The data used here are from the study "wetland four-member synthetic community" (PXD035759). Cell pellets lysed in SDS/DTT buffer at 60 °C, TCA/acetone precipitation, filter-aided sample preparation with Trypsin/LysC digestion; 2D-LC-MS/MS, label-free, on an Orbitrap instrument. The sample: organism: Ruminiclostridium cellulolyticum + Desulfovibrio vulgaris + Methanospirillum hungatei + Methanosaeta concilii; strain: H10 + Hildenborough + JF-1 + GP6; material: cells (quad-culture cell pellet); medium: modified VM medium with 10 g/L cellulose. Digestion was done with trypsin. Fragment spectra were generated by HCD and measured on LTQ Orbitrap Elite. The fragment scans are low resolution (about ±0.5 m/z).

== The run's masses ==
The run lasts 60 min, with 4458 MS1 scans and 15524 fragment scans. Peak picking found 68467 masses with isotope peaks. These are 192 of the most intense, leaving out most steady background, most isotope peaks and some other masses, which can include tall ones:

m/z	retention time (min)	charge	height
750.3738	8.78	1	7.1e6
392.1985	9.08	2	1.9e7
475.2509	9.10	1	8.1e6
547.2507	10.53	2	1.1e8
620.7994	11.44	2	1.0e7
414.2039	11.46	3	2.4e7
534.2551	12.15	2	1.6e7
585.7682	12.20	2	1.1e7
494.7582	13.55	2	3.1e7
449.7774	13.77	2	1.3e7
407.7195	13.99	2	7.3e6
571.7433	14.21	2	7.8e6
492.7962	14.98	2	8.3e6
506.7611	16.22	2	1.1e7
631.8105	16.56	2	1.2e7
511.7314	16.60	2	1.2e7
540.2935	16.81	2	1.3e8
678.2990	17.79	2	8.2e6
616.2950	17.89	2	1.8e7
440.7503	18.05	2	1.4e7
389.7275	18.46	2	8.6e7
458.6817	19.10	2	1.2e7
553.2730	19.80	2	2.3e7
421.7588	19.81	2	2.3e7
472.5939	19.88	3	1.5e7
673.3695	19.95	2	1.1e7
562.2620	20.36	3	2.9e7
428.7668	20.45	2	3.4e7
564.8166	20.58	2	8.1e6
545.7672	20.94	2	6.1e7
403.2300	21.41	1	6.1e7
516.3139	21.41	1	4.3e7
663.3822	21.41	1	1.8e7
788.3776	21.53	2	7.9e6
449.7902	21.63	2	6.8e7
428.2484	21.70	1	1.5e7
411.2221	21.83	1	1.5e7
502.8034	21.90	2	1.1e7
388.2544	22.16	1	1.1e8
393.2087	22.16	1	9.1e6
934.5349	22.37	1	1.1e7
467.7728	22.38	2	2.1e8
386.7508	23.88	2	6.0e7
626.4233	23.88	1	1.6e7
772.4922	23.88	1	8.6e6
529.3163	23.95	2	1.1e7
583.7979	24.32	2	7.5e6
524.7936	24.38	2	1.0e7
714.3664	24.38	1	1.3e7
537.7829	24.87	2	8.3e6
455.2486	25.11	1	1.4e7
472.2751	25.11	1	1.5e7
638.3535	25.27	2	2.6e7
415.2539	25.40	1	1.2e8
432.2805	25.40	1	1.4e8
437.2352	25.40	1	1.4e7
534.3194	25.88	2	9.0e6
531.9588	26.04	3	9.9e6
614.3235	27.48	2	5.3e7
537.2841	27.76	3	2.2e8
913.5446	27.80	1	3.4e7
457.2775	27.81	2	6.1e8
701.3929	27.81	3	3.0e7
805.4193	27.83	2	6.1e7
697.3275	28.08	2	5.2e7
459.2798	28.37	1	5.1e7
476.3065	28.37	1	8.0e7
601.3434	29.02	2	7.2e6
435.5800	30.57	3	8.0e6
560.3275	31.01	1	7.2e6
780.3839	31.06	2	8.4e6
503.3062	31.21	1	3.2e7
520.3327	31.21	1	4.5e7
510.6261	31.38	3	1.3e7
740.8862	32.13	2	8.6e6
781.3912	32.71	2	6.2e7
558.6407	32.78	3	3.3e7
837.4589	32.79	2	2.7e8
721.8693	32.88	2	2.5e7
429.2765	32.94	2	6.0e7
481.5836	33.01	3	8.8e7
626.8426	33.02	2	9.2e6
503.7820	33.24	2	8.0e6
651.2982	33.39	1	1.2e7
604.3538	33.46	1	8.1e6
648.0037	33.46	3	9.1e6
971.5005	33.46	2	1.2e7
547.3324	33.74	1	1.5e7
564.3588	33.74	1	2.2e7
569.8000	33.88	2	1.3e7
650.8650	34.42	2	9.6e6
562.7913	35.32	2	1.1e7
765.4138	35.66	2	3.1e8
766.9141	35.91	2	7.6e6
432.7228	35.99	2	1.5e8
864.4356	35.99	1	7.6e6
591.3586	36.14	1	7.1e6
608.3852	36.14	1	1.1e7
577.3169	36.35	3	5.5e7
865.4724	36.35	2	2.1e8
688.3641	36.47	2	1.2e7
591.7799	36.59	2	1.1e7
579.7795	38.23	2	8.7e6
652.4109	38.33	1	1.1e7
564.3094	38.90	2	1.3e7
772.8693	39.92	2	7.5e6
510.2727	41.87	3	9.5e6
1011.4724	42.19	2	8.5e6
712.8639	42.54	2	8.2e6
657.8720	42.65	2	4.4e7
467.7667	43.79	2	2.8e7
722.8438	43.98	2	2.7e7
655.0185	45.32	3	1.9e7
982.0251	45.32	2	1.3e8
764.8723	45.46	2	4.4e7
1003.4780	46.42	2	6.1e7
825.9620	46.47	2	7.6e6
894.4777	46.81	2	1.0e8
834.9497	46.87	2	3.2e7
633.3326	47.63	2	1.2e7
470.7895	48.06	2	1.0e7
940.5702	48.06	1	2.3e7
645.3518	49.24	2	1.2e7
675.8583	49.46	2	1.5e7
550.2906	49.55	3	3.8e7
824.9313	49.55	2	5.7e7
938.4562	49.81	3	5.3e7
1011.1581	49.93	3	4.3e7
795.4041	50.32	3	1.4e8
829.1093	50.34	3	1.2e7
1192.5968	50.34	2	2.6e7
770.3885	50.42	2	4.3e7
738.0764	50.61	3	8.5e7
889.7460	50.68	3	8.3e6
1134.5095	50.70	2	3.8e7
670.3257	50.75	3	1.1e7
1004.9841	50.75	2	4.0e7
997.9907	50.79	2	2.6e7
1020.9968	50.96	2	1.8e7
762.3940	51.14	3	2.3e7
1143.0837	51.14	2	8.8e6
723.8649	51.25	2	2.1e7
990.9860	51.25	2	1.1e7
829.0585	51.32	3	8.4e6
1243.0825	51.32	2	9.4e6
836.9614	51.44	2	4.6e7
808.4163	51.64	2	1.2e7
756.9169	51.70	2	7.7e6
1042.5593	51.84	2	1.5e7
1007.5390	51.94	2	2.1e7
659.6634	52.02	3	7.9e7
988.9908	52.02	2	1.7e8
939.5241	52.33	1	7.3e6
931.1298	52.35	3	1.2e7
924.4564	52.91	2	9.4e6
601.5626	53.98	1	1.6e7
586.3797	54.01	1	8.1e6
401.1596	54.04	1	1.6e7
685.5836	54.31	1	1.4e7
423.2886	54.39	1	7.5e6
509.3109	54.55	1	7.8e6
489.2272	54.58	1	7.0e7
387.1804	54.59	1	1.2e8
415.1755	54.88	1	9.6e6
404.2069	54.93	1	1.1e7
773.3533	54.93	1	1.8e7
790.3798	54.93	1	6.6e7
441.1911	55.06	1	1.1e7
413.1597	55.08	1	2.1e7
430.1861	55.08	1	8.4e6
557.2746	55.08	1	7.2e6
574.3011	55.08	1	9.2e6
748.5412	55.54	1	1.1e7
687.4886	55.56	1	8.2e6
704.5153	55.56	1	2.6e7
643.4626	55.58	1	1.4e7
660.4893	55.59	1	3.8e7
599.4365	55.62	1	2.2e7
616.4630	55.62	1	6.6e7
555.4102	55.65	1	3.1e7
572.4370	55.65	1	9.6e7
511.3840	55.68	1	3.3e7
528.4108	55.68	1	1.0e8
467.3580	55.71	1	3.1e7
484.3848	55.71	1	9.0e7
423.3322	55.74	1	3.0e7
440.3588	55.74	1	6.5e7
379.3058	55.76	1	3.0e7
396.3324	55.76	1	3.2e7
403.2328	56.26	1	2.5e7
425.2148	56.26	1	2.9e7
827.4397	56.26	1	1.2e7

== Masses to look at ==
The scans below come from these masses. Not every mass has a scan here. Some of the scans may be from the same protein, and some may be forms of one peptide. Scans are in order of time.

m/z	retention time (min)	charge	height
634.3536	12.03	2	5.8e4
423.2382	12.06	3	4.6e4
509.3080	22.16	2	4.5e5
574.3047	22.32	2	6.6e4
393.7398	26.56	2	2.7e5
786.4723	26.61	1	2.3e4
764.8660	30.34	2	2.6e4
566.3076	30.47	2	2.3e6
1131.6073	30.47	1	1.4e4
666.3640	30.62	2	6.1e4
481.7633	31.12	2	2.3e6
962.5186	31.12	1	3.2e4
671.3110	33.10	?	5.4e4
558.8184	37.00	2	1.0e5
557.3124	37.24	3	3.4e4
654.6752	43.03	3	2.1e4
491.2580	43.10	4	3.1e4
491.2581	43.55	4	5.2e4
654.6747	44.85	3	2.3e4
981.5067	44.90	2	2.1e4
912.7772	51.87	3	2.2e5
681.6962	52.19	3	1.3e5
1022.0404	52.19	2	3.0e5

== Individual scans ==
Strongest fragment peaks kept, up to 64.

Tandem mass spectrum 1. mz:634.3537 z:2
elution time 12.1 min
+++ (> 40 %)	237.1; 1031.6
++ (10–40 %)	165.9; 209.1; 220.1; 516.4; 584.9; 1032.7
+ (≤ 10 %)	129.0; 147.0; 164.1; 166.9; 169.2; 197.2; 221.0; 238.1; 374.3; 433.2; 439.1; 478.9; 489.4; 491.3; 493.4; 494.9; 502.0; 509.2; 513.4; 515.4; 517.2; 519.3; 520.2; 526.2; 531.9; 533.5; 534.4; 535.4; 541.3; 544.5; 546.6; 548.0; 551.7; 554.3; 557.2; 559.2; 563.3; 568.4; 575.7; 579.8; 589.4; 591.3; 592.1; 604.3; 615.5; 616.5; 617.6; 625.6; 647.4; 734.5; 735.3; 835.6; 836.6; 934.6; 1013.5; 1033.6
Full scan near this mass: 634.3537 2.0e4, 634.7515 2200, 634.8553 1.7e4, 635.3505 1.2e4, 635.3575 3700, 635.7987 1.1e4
What each peak is: {"y1 +K": 147.0, "y4 +QTL": 489.4, "y6 +GT": 647.4, "y7 +S": 734.5, "y8 +T": 835.6, "y9 +V": 934.6, "y10 +P": 1031.6, "y11^2+ +H": 584.9, "b2 +VH": 237.1, "y10-H2O": 1013.5, "b2-NH3": 220.1, "a2": 209.1, "b5-H2O or y10^2+": 516.4, "y8 M+1": 836.6, "y10 M+1": 1032.7}
Best hit: VHPVTSGTQTLK (near certain)

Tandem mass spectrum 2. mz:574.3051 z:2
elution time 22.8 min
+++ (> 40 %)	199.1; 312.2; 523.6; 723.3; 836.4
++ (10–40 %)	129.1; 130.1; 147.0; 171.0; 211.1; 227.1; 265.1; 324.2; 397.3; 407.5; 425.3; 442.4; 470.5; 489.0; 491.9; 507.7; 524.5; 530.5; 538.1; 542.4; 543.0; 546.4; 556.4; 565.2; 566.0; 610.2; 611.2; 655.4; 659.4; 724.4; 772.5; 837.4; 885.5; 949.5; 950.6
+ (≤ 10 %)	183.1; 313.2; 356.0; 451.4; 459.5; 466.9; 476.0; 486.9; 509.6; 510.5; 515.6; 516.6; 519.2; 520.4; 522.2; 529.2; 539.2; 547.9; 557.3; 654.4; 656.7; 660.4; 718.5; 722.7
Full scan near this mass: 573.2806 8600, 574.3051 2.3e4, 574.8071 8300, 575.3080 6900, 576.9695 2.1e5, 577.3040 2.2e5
What each peak is: {"y1 +K": 147.0, "y6": 610.2, "y7 +I": 723.3, "y8 +I": 836.4, "y9 +L": 949.5, "y10^2+ +P": 523.6, "b2 +TP": 199.1, "b3 +L": 312.2, "b4 +I": 425.3, "y1-H2O": 129.1, "b5-H2O": 520.4, "a2": 171.0, "a4": 397.3, "a7": 654.4, "parent-H2O^2+": 565.2, "y6 M+1": 611.2, "y7 M+1": 724.4, "y8 M+1": 837.4, "y9 M+1": 950.6}
Best hit: TPLIISGM(+15.99)GDK (near certain)

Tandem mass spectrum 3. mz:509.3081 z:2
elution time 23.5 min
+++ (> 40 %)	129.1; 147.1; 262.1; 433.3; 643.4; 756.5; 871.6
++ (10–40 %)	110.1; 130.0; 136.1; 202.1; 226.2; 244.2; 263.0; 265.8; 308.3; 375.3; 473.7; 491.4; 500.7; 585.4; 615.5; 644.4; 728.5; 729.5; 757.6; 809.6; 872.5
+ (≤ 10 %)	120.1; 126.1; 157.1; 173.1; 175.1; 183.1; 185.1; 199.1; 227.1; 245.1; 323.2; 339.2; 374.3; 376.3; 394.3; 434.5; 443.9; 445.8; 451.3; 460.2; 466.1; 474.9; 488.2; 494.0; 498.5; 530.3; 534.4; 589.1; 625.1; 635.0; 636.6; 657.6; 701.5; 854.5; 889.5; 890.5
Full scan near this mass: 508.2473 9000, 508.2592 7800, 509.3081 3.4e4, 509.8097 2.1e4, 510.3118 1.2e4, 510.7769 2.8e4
What each peak is: {"y1 +K": 147.1, "y2 +D": 262.1, "y3 +I": 375.3, "y4 +I": 488.2, "y5 +P": 585.4, "b3 +RIY": 433.3, "b4 +P": 530.3, "b4^2+": 265.8, "b5 +I": 643.4, "b6 +I": 756.5, "b7 +D": 871.6, "y2-H2O": 244.2, "b7-NH3": 854.5, "a1": 129.1, "parent-H2O^2+": 500.7, "imm. Y": 136.1, "y3 M+1": 376.3, "b5 M+1": 644.4, "b6 M+1": 757.6, "b7 M+1": 872.5}
Best hit: RIYPIIDK (near certain)

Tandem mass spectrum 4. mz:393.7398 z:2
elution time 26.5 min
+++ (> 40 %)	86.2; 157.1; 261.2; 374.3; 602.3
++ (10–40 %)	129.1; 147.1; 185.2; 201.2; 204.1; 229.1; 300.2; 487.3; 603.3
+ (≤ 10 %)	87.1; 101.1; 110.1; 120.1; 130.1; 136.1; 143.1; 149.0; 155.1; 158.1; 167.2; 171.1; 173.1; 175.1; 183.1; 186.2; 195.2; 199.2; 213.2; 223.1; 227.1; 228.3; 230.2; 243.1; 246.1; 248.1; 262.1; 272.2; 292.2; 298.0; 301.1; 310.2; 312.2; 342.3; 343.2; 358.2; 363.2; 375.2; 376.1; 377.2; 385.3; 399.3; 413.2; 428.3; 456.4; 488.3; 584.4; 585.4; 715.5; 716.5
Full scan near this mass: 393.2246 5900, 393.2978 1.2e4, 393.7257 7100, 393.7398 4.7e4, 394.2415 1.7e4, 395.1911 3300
What each peak is: {"y1 +K": 147.1, "y2 +G": 204.1, "y3 +G": 261.2, "y4 +L": 374.3, "y5 +I": 487.3, "y6 +D": 602.3, "y7 +L": 715.5, "b2 +AL": 185.2, "b3 +D": 300.2, "b4 +I": 413.2, "y1-H2O": 129.1, "y3-H2O": 243.1, "y6-H2O": 584.4, "y6-NH3": 585.4, "b2-H2O": 167.2, "a2": 157.1, "a3": 272.2, "imm. L/I": 86.2, "y4 M+1": 375.2, "y5 M+1": 488.3, "y6 M+1": 603.3, "y7 M+1": 716.5}
Best hit: ALDILGGK (near certain)

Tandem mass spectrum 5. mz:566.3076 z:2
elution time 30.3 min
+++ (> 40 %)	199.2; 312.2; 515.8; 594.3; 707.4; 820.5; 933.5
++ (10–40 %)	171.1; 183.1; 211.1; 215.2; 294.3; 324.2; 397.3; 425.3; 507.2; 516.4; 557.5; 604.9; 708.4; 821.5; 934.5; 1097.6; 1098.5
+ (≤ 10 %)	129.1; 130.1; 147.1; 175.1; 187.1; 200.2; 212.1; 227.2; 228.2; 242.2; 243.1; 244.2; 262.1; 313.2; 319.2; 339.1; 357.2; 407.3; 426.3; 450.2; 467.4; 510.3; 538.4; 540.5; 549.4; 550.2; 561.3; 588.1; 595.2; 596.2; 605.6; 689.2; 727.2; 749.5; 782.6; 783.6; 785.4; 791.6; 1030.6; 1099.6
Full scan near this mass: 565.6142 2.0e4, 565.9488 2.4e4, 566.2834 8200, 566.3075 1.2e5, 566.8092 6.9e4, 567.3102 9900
Compared with scan 2, the neutral mass is about 16.00 Da lighter. The peaks in common include scan 2's b2, b3, b4 and y1. Moved by the same mass, divided by the ion's charge: scan 2's y6 to 594.3, y7 to 707.4, y8 to 820.5, y9 to 933.5, y10^2+ to 515.8.
What each peak is: {"y1 +K": 147.1, "y2 +D": 262.1, "y3 +G": 319.2, "y4 +M": 450.2, "y5 +G": 507.2, "y6 +S": 594.3, "y7 +I": 707.4, "y8 +I": 820.5, "y9 +L": 933.5, "y9^2+": 467.4, "y10 +P": 1030.6, "y10^2+": 515.8, "b2 +TP": 199.2, "b3 +L": 312.2, "b4 +I": 425.3, "b5 +I": 538.4, "y1-H2O": 129.1, "b3-H2O": 294.3, "b4-H2O": 407.3, "a2": 171.1, "a4": 397.3, "a8": 785.4, "parent-H2O^2+": 557.5, "b4 M+1": 426.3, "y6 M+1": 595.2, "y7 M+1": 708.4, "y8 M+1": 821.5, "y9 M+1": 934.5}
Best hit: TPLIISGMGDK (near certain)

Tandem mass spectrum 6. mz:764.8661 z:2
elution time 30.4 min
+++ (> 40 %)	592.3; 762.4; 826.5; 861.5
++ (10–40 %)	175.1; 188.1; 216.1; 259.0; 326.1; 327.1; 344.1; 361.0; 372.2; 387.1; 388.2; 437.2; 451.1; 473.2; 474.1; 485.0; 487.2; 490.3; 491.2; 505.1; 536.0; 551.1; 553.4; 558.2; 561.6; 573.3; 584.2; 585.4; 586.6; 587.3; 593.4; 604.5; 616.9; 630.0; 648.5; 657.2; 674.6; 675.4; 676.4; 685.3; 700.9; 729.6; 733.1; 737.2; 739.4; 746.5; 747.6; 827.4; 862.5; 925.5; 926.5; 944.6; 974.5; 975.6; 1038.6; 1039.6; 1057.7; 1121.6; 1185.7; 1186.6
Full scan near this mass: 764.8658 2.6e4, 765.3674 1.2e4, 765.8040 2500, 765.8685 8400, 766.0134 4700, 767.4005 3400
What each peak is: {"y1 +R": 175.1, "y3 +NV": 388.2, "y5 +GF": 592.3, "y6 +M(+15.99)": 739.4, "y7 +S": 826.5, "y8 +V": 925.5, "y9 +L": 1038.6, "y10 +M(+15.99)": 1185.7, "b2 +NT": 216.1, "b3 +Q": 344.1, "b4 +M(+15.99)": 491.2, "b3-H2O": 326.1, "b4-H2O": 473.2, "b6-H2O": 685.3, "a2": 188.1, "a6": 675.4, "a7": 762.4, "y5 M+1": 593.4, "y7 M+1": 827.4, "y8 M+1": 926.5, "y9 M+1": 1039.6, "y10 M+1": 1186.6}
Best hit: NTQM(+15.99)LVSM(+15.99)GFNVR (near certain)

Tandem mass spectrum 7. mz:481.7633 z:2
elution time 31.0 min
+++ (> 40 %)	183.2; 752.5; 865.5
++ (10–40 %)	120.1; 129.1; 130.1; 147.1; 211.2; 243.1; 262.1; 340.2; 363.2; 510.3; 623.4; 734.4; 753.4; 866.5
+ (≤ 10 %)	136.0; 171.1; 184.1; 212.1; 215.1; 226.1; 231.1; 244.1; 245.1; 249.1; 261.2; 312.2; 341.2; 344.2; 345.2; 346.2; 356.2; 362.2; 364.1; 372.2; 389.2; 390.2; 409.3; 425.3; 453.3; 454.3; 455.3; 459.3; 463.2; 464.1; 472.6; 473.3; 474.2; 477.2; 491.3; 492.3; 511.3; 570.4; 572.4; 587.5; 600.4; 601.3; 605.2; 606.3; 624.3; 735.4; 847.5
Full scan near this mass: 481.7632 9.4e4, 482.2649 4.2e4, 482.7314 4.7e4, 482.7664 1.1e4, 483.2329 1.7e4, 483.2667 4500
What each peak is: {"y1 +K": 147.1, "y2 +D": 262.1, "y3 +T": 363.2, "y4 +F": 510.3, "y5 +I": 623.4, "y6 +E": 752.5, "y7 +L": 865.5, "b2 +PL": 211.2, "b3 +E": 340.2, "b4 +I": 453.3, "b5 +F": 600.4, "y1-H2O": 129.1, "y3-H2O": 345.2, "y4-H2O": 492.3, "y6-H2O": 734.4, "y7-H2O": 847.5, "a2": 183.2, "a4": 425.3, "a5": 572.4, "imm. F": 120.1, "y3 M+1": 364.1, "b4 M+1": 454.3, "y4 M+1": 511.3, "y5 M+1": 624.3, "y6 M+1": 753.4, "y7 M+1": 866.5}
Best hit: PLEIFTDK (near certain)

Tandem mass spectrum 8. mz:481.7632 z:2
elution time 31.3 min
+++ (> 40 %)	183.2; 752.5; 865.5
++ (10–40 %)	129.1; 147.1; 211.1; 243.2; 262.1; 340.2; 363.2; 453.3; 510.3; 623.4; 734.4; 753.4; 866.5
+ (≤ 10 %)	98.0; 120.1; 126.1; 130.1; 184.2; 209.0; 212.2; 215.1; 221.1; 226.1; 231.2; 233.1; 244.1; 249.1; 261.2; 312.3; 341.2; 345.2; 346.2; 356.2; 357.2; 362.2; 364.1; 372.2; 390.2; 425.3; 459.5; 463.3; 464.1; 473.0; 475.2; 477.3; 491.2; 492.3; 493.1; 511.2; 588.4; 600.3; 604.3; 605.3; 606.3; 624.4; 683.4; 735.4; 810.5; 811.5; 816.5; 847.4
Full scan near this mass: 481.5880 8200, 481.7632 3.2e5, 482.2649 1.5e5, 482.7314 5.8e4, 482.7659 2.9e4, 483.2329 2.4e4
The same precursor as scan 7 and at about the same time. Recurring here: scan 7's b5, y1, y2, y3, y4, y5, y6 and y7.
What each peak is: {"y1 +K": 147.1, "y2 +D": 262.1, "y3 +T": 363.2, "y4 +F": 510.3, "y5 +I": 623.4, "y6 +E": 752.5, "y7 +L": 865.5, "b2 +PL": 211.1, "b3 +E": 340.2, "b4 +I": 453.3, "b5 +F": 600.3, "b7 +TD": 816.5, "y1-H2O": 129.1, "y3-H2O": 345.2, "y4-H2O": 492.3, "y5-H2O": 605.3, "y6-H2O": 734.4, "y7-H2O": 847.4, "b6-H2O": 683.4, "a2": 183.2, "a4": 425.3, "parent-H2O^2+": 473.0, "imm. F": 120.1, "y3 M+1": 364.1, "y4-H2O M+1": 493.1, "y4 M+1": 511.2, "y5 M+1": 624.4, "y6 M+1": 753.4, "y7 M+1": 866.5}
Best hit: PLEIFTDK (near certain)

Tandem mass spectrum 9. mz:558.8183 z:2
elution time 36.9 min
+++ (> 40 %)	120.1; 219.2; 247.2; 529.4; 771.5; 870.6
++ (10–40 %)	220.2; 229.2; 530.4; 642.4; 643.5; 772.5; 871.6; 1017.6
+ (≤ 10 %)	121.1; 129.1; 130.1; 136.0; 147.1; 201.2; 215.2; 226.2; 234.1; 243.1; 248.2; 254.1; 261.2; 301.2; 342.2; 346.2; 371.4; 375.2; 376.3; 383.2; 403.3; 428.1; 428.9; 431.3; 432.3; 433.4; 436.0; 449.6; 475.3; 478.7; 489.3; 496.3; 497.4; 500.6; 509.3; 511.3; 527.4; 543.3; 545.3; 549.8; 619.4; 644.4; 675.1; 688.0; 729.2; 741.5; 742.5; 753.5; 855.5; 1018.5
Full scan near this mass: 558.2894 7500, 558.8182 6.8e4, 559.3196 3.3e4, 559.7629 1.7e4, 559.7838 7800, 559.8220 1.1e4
What each peak is: {"y1 +K": 147.1, "y3 +VE": 375.2, "y4 +G": 432.3, "y5 +P": 529.4, "y6 +L": 642.4, "y7 +E": 771.5, "y8 +V": 870.6, "y9 +F": 1017.6, "y9^2+": 509.3, "b2 +VF": 247.2, "b3 +V": 346.2, "b4 +E": 475.3, "b7 +LPG": 742.5, "y1-H2O": 129.1, "y5-H2O": 511.3, "y7-H2O": 753.5, "b2-H2O": 229.2, "a2": 219.2, "imm. F": 120.1, "y5 M+1": 530.4, "y6 M+1": 643.5, "y7 M+1": 772.5, "y8 M+1": 871.6, "y9 M+1": 1018.5}
Best hit: VFVELPGVEK (near certain)

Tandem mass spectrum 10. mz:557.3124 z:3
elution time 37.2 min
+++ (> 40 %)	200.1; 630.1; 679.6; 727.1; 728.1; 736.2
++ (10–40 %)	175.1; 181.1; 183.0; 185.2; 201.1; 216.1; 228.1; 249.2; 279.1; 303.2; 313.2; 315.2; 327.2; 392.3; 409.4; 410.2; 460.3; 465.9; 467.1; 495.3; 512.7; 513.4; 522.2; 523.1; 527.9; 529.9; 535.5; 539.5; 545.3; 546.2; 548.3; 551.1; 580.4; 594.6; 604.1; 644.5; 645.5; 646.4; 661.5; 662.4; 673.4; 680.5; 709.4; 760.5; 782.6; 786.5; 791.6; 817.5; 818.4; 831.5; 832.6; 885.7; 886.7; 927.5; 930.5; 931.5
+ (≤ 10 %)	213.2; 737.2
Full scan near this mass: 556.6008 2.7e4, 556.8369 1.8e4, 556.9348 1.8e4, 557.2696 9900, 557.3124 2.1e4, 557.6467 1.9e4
What each peak is: {"y1 +R": 175.1, "y2 +K": 303.2, "y4 +LE": 545.3, "y5 +Q": 673.4, "y6 +S": 760.5, "y7 +A": 831.5, "y9^2+ +NI": 529.9, "y10^2+ +E": 594.6, "y11^2+ +A": 630.1, "y12^2+ +V": 679.6, "y13^2+ +L": 736.2, "b2 +AQ": 200.1, "b3 +L": 313.2, "y7 M+1": 832.6}
Best hit: AQLVAENIASQLEKR (near certain)

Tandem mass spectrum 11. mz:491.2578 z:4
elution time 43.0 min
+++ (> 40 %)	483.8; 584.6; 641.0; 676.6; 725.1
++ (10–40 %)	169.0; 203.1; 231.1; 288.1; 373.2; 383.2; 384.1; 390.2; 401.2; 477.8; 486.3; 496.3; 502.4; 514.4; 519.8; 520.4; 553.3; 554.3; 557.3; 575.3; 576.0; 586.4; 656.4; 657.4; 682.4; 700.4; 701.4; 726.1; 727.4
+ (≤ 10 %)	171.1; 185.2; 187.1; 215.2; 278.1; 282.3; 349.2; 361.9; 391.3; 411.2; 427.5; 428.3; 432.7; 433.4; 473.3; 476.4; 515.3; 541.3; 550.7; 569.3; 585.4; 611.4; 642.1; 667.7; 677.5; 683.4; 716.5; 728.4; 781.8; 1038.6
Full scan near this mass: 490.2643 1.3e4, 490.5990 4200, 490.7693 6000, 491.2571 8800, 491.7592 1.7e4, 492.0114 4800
What each peak is: {"y2 +MK": 278.1, "y3 +A": 349.2, "y4 +H": 486.3, "y5 +A": 557.3, "y6 +V": 656.4, "y7 +A": 727.4, "y8^2+ +H": 432.7, "y9^2+ +S": 476.4, "y10 +S": 1038.6, "y10^2+": 519.8, "y11^2+ +E": 584.6, "y11^3+": 390.2, "y12^2+ +I": 641.0, "y13^2+ +A": 676.6, "y14^2+ +P": 725.1, "y14^3+": 483.8, "b2 +TE": 231.1, "b3 +G": 288.1, "b4 +I": 401.2, "b5 +I": 514.4, "b6 +P": 611.4, "b7 +A": 682.4, "y11-H2O^2+": 575.3, "b4-H2O": 383.2, "b5-H2O": 496.3, "a2": 203.1, "a4": 373.2, "b5 M+1": 515.3, "y7 M+1": 728.4}
Best hit: TEGIIPAIESSHAVAHAMK (near certain)

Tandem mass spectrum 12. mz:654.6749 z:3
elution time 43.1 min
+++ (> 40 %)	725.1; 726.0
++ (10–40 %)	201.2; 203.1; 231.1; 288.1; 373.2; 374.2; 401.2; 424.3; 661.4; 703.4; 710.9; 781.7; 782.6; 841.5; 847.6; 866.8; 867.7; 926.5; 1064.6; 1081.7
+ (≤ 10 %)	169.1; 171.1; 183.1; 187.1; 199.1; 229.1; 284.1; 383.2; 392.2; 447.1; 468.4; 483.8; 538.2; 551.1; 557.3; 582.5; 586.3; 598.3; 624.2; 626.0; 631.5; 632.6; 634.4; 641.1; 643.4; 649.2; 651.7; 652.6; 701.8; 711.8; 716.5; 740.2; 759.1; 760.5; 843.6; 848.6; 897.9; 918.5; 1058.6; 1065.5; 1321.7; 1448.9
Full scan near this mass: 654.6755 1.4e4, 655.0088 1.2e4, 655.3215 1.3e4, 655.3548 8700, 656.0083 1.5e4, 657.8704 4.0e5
Same neutral mass as scan 11, at another charge and at about the same time. Shared peaks include that scan's b2, b3, b4, y5, y12^2+, y14^2+ and y14^3+.
What each peak is: {"y5": 557.3, "y12^2+": 641.1, "y14 +PA": 1448.9, "y14^2+": 725.1, "y14^3+": 483.8, "y15^2+ +I": 781.7, "y17^2+ +GI": 866.8, "b2 +TE": 231.1, "b3 +G": 288.1, "b4 +I": 401.2, "b4^2+": 201.2, "b14^2+": 703.4, "b4-H2O": 383.2, "a2": 203.1, "a4": 373.2}
Best hit: TEGIIPAIESSHAVAHAMK (very likely)

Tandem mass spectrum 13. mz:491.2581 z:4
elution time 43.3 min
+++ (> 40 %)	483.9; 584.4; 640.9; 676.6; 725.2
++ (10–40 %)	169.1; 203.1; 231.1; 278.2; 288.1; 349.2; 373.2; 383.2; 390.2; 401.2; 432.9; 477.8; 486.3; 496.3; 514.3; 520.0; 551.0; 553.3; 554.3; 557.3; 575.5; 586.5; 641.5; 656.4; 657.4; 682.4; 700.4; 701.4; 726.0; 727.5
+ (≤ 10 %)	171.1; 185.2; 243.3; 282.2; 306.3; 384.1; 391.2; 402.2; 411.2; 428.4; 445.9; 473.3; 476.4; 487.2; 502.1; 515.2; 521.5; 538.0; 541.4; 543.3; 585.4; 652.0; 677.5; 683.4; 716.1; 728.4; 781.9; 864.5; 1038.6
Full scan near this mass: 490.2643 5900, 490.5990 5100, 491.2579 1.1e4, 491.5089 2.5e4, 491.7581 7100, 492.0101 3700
The same neutral mass as scan 12, in a different charge state and at about the same time. Recurring here: scan 12's b2, b3, b4, y5, y12^2+, y14^2+, y14^3+ and y15^2+.
What each peak is: {"y2 +MK": 278.2, "y3 +A": 349.2, "y4 +H": 486.3, "y5 +A": 557.3, "y6 +V": 656.4, "y7 +A": 727.5, "y8 +H": 864.5, "y8^2+": 432.9, "y9^2+ +S": 476.4, "y10 +S": 1038.6, "y10^2+": 520.0, "y11^2+ +E": 584.4, "y11^3+": 390.2, "y12^2+ +I": 640.9, "y13^2+ +A": 676.6, "y14^2+ +P": 725.2, "y14^3+": 483.9, "y15^2+ +I": 781.9, "b2 +TE": 231.1, "b3 +G": 288.1, "b4 +I": 401.2, "b5 +I": 514.3, "b7 +PA": 682.4, "y11-H2O^2+": 575.5, "b4-H2O": 383.2, "b5-H2O": 496.3, "a2": 203.1, "a4": 373.2, "b4 M+1": 402.2, "b5 M+1": 515.2, "y6 M+1": 657.4, "b7 M+1": 683.4, "y7 M+1": 728.4}
Best hit: TEGIIPAIESSHAVAHAMK (near certain)

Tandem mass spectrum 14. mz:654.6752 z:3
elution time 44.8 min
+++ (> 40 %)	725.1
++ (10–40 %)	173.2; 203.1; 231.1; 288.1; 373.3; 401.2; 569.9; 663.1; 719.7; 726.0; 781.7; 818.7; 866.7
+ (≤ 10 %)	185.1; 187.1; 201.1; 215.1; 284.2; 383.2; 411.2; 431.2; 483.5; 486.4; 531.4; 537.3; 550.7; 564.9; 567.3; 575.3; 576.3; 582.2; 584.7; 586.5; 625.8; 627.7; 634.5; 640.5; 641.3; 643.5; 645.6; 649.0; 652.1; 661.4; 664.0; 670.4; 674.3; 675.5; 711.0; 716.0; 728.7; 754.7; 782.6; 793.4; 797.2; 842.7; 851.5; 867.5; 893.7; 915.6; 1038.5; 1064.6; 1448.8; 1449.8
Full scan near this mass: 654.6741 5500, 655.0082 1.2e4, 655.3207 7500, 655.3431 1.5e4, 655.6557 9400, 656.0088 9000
The same neutral mass as scan 13, at another charge. Shared peaks include scan 13's b2, b3, b4, y10, y14^2+ and y15^2+.
What each peak is: {"y10": 1038.5, "y14": 1448.8, "y14^2+": 725.1, "y15^2+ +I": 781.7, "y17^2+ +GI": 866.7, "b2 +TE": 231.1, "b3 +G": 288.1, "b4 +I": 401.2, "b4-H2O": 383.2, "a2": 203.1, "a4": 373.3, "y14 M+1": 1449.8}
Best hit: TEGIIPAIESSHAVAHAMK (near certain)

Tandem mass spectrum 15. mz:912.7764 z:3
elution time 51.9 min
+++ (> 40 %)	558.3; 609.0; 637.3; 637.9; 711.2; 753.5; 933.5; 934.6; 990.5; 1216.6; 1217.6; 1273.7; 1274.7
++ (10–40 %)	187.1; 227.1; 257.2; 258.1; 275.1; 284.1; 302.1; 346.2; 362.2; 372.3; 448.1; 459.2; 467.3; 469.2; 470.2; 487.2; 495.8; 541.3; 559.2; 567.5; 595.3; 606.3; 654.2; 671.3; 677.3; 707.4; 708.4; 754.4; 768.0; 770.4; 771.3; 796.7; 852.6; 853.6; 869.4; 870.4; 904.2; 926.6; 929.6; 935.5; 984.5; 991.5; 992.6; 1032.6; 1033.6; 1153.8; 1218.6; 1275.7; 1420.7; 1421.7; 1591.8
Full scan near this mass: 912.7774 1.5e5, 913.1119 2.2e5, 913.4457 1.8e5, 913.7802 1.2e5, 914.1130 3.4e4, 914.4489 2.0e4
What each peak is: {"y2 +QK": 275.1, "y3 +A": 346.2, "y5 +M(+15.99)L": 606.3, "y6 +T": 707.4, "y8 +PE": 933.5, "y8^2+": 467.3, "y9 +G": 990.5, "y9^2+": 495.8, "y11 +PE": 1216.6, "y11^2+": 609.0, "y12 +G": 1273.7, "y12^2+": 637.3, "y13 +F": 1420.7, "y13^2+": 711.2, "y14^2+ +N": 768.0, "y15 +G": 1591.8, "y15^2+": 796.7, "y17^2+ +YL": 934.6, "b2 +DA": 187.1, "b3 +D": 302.1, "b5 +AN": 487.2, "b6 +A": 558.3, "b7 +L": 671.3, "b8 +V": 770.4, "b9 +V": 869.4, "b10 +Y": 1032.6, "y2-H2O": 257.2, "b3-H2O": 284.1, "b5-H2O": 469.2, "b6-NH3": 541.3, "b7-NH3": 654.2, "a5 or y4": 459.2, "b6 M+1": 559.2, "b8 M+1": 771.3, "b9 M+1": 870.4, "y9 M+1": 991.5, "y11 M+1": 1217.6, "y12 M+1": 1274.7, "y13 M+1": 1421.7}
Best hit: DADANALVVYLGNFGPEGPETM(+15.99)LAQK (near certain)

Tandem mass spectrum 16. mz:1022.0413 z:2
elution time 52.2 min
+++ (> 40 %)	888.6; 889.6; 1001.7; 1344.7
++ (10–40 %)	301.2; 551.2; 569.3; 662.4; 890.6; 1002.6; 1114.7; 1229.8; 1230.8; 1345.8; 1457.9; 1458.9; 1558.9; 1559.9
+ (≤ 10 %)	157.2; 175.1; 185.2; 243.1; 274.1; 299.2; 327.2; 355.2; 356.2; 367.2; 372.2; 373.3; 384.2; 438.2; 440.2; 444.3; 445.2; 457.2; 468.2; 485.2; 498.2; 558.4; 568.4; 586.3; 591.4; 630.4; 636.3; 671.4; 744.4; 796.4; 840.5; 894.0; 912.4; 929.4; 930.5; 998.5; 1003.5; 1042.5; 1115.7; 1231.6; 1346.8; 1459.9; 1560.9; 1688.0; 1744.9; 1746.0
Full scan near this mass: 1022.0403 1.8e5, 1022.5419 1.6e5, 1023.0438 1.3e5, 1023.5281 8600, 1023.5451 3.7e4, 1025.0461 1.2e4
What each peak is: {"y1 +R": 175.1, "y2 +V": 274.1, "y3 +V": 373.3, "y4 +A": 444.3, "y5 +F": 591.4, "y6 +A": 662.4, "y8 +PE": 888.6, "y9 +L": 1001.7, "y10 +I": 1114.7, "y11 +D": 1229.8, "y12 +D": 1344.7, "y13 +L": 1457.9, "y14 +T": 1558.9, "y15 +E": 1688.0, "y16 +G": 1744.9, "b2 +LA": 185.2, "b3 +N": 299.2, "b5 +GE": 485.2, "b6 +T": 586.3, "b9 +LDD": 929.4, "b10 +I": 1042.5, "y3-H2O": 355.2, "b5-NH3": 468.2, "b6-H2O": 568.4, "b6-NH3": 569.3, "b8-H2O": 796.4, "b9-NH3": 912.4, "a5": 457.2, "a6": 558.4, "a7": 671.4, "y8 M+1": 889.6, "b9 M+1": 930.5, "y9 M+1": 1002.6, "y10 M+1": 1115.7, "y11 M+1": 1230.8, "y12 M+1": 1345.8, "y13 M+1": 1458.9, "y14 M+1": 1559.9, "y16 M+1": 1746.0}
Best hit: LANGETLDDILPEAFAVVR (near certain)

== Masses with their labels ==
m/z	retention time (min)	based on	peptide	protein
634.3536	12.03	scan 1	VHPVTSGTQTLK	trpB
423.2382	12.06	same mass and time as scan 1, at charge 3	VHPVTSGTQTLK	trpB
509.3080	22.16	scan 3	RIYPIIDK	secA
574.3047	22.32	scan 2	TPLIISGM(+15.99)GDK	secA
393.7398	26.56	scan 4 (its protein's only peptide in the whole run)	ALDILGGK	rsmG (rests on one peptide)
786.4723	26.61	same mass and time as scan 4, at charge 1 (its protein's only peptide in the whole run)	ALDILGGK	rsmG (rests on one peptide)
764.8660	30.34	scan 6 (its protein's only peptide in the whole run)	NTQM(+15.99)LVSM(+15.99)GFNVR	Methyltransferase type 11 (B8I9E6) (rests on one peptide)
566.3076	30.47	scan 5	TPLIISGMGDK	secA
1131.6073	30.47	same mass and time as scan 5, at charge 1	TPLIISGMGDK	secA
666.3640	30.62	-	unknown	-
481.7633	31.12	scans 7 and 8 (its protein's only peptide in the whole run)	PLEIFTDK	Transcriptional regulator, AbrB family (B8I054) (rests on one peptide)
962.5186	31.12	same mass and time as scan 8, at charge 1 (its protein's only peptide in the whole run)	PLEIFTDK	Transcriptional regulator, AbrB family (B8I054) (rests on one peptide)
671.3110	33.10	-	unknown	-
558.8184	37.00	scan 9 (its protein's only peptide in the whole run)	VFVELPGVEK	Heat shock protein Hsp20, putative (F4BWP4) (rests on one peptide)
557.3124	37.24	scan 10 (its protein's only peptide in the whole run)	AQLVAENIASQLEKR	rpsC (rests on one peptide)
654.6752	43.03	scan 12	TEGIIPAIESSHAVAHAMK	trpB
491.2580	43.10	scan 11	TEGIIPAIESSHAVAHAMK	trpB
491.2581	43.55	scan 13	TEGIIPAIESSHAVAHAMK	trpB
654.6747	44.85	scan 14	TEGIIPAIESSHAVAHAMK	trpB
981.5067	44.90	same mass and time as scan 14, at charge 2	TEGIIPAIESSHAVAHAMK	trpB
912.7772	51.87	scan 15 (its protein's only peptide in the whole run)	DADANALVVYLGNFGPEGPETM(+15.99)LAQK	L-fucose isomerase-like protein (B8I294) (rests on one peptide)
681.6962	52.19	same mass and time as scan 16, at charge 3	LANGETLDDILPEAFAVVR	secA
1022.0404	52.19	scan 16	LANGETLDDILPEAFAVVR	secA

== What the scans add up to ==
- Scans 1, 11, 12, 13 and 14: 2 peptides of Tryptophan synthase beta chain (trpB, B8I0V2). These scans cover residues 154-165 and 340-358 of its 394 residues.
- Scans 2, 3, 5 and 16: 3 peptides of Protein translocase subunit SecA (secA, B8I1Y5). These scans cover residues 20-27, 54-72 and 221-231 of its 912 residues.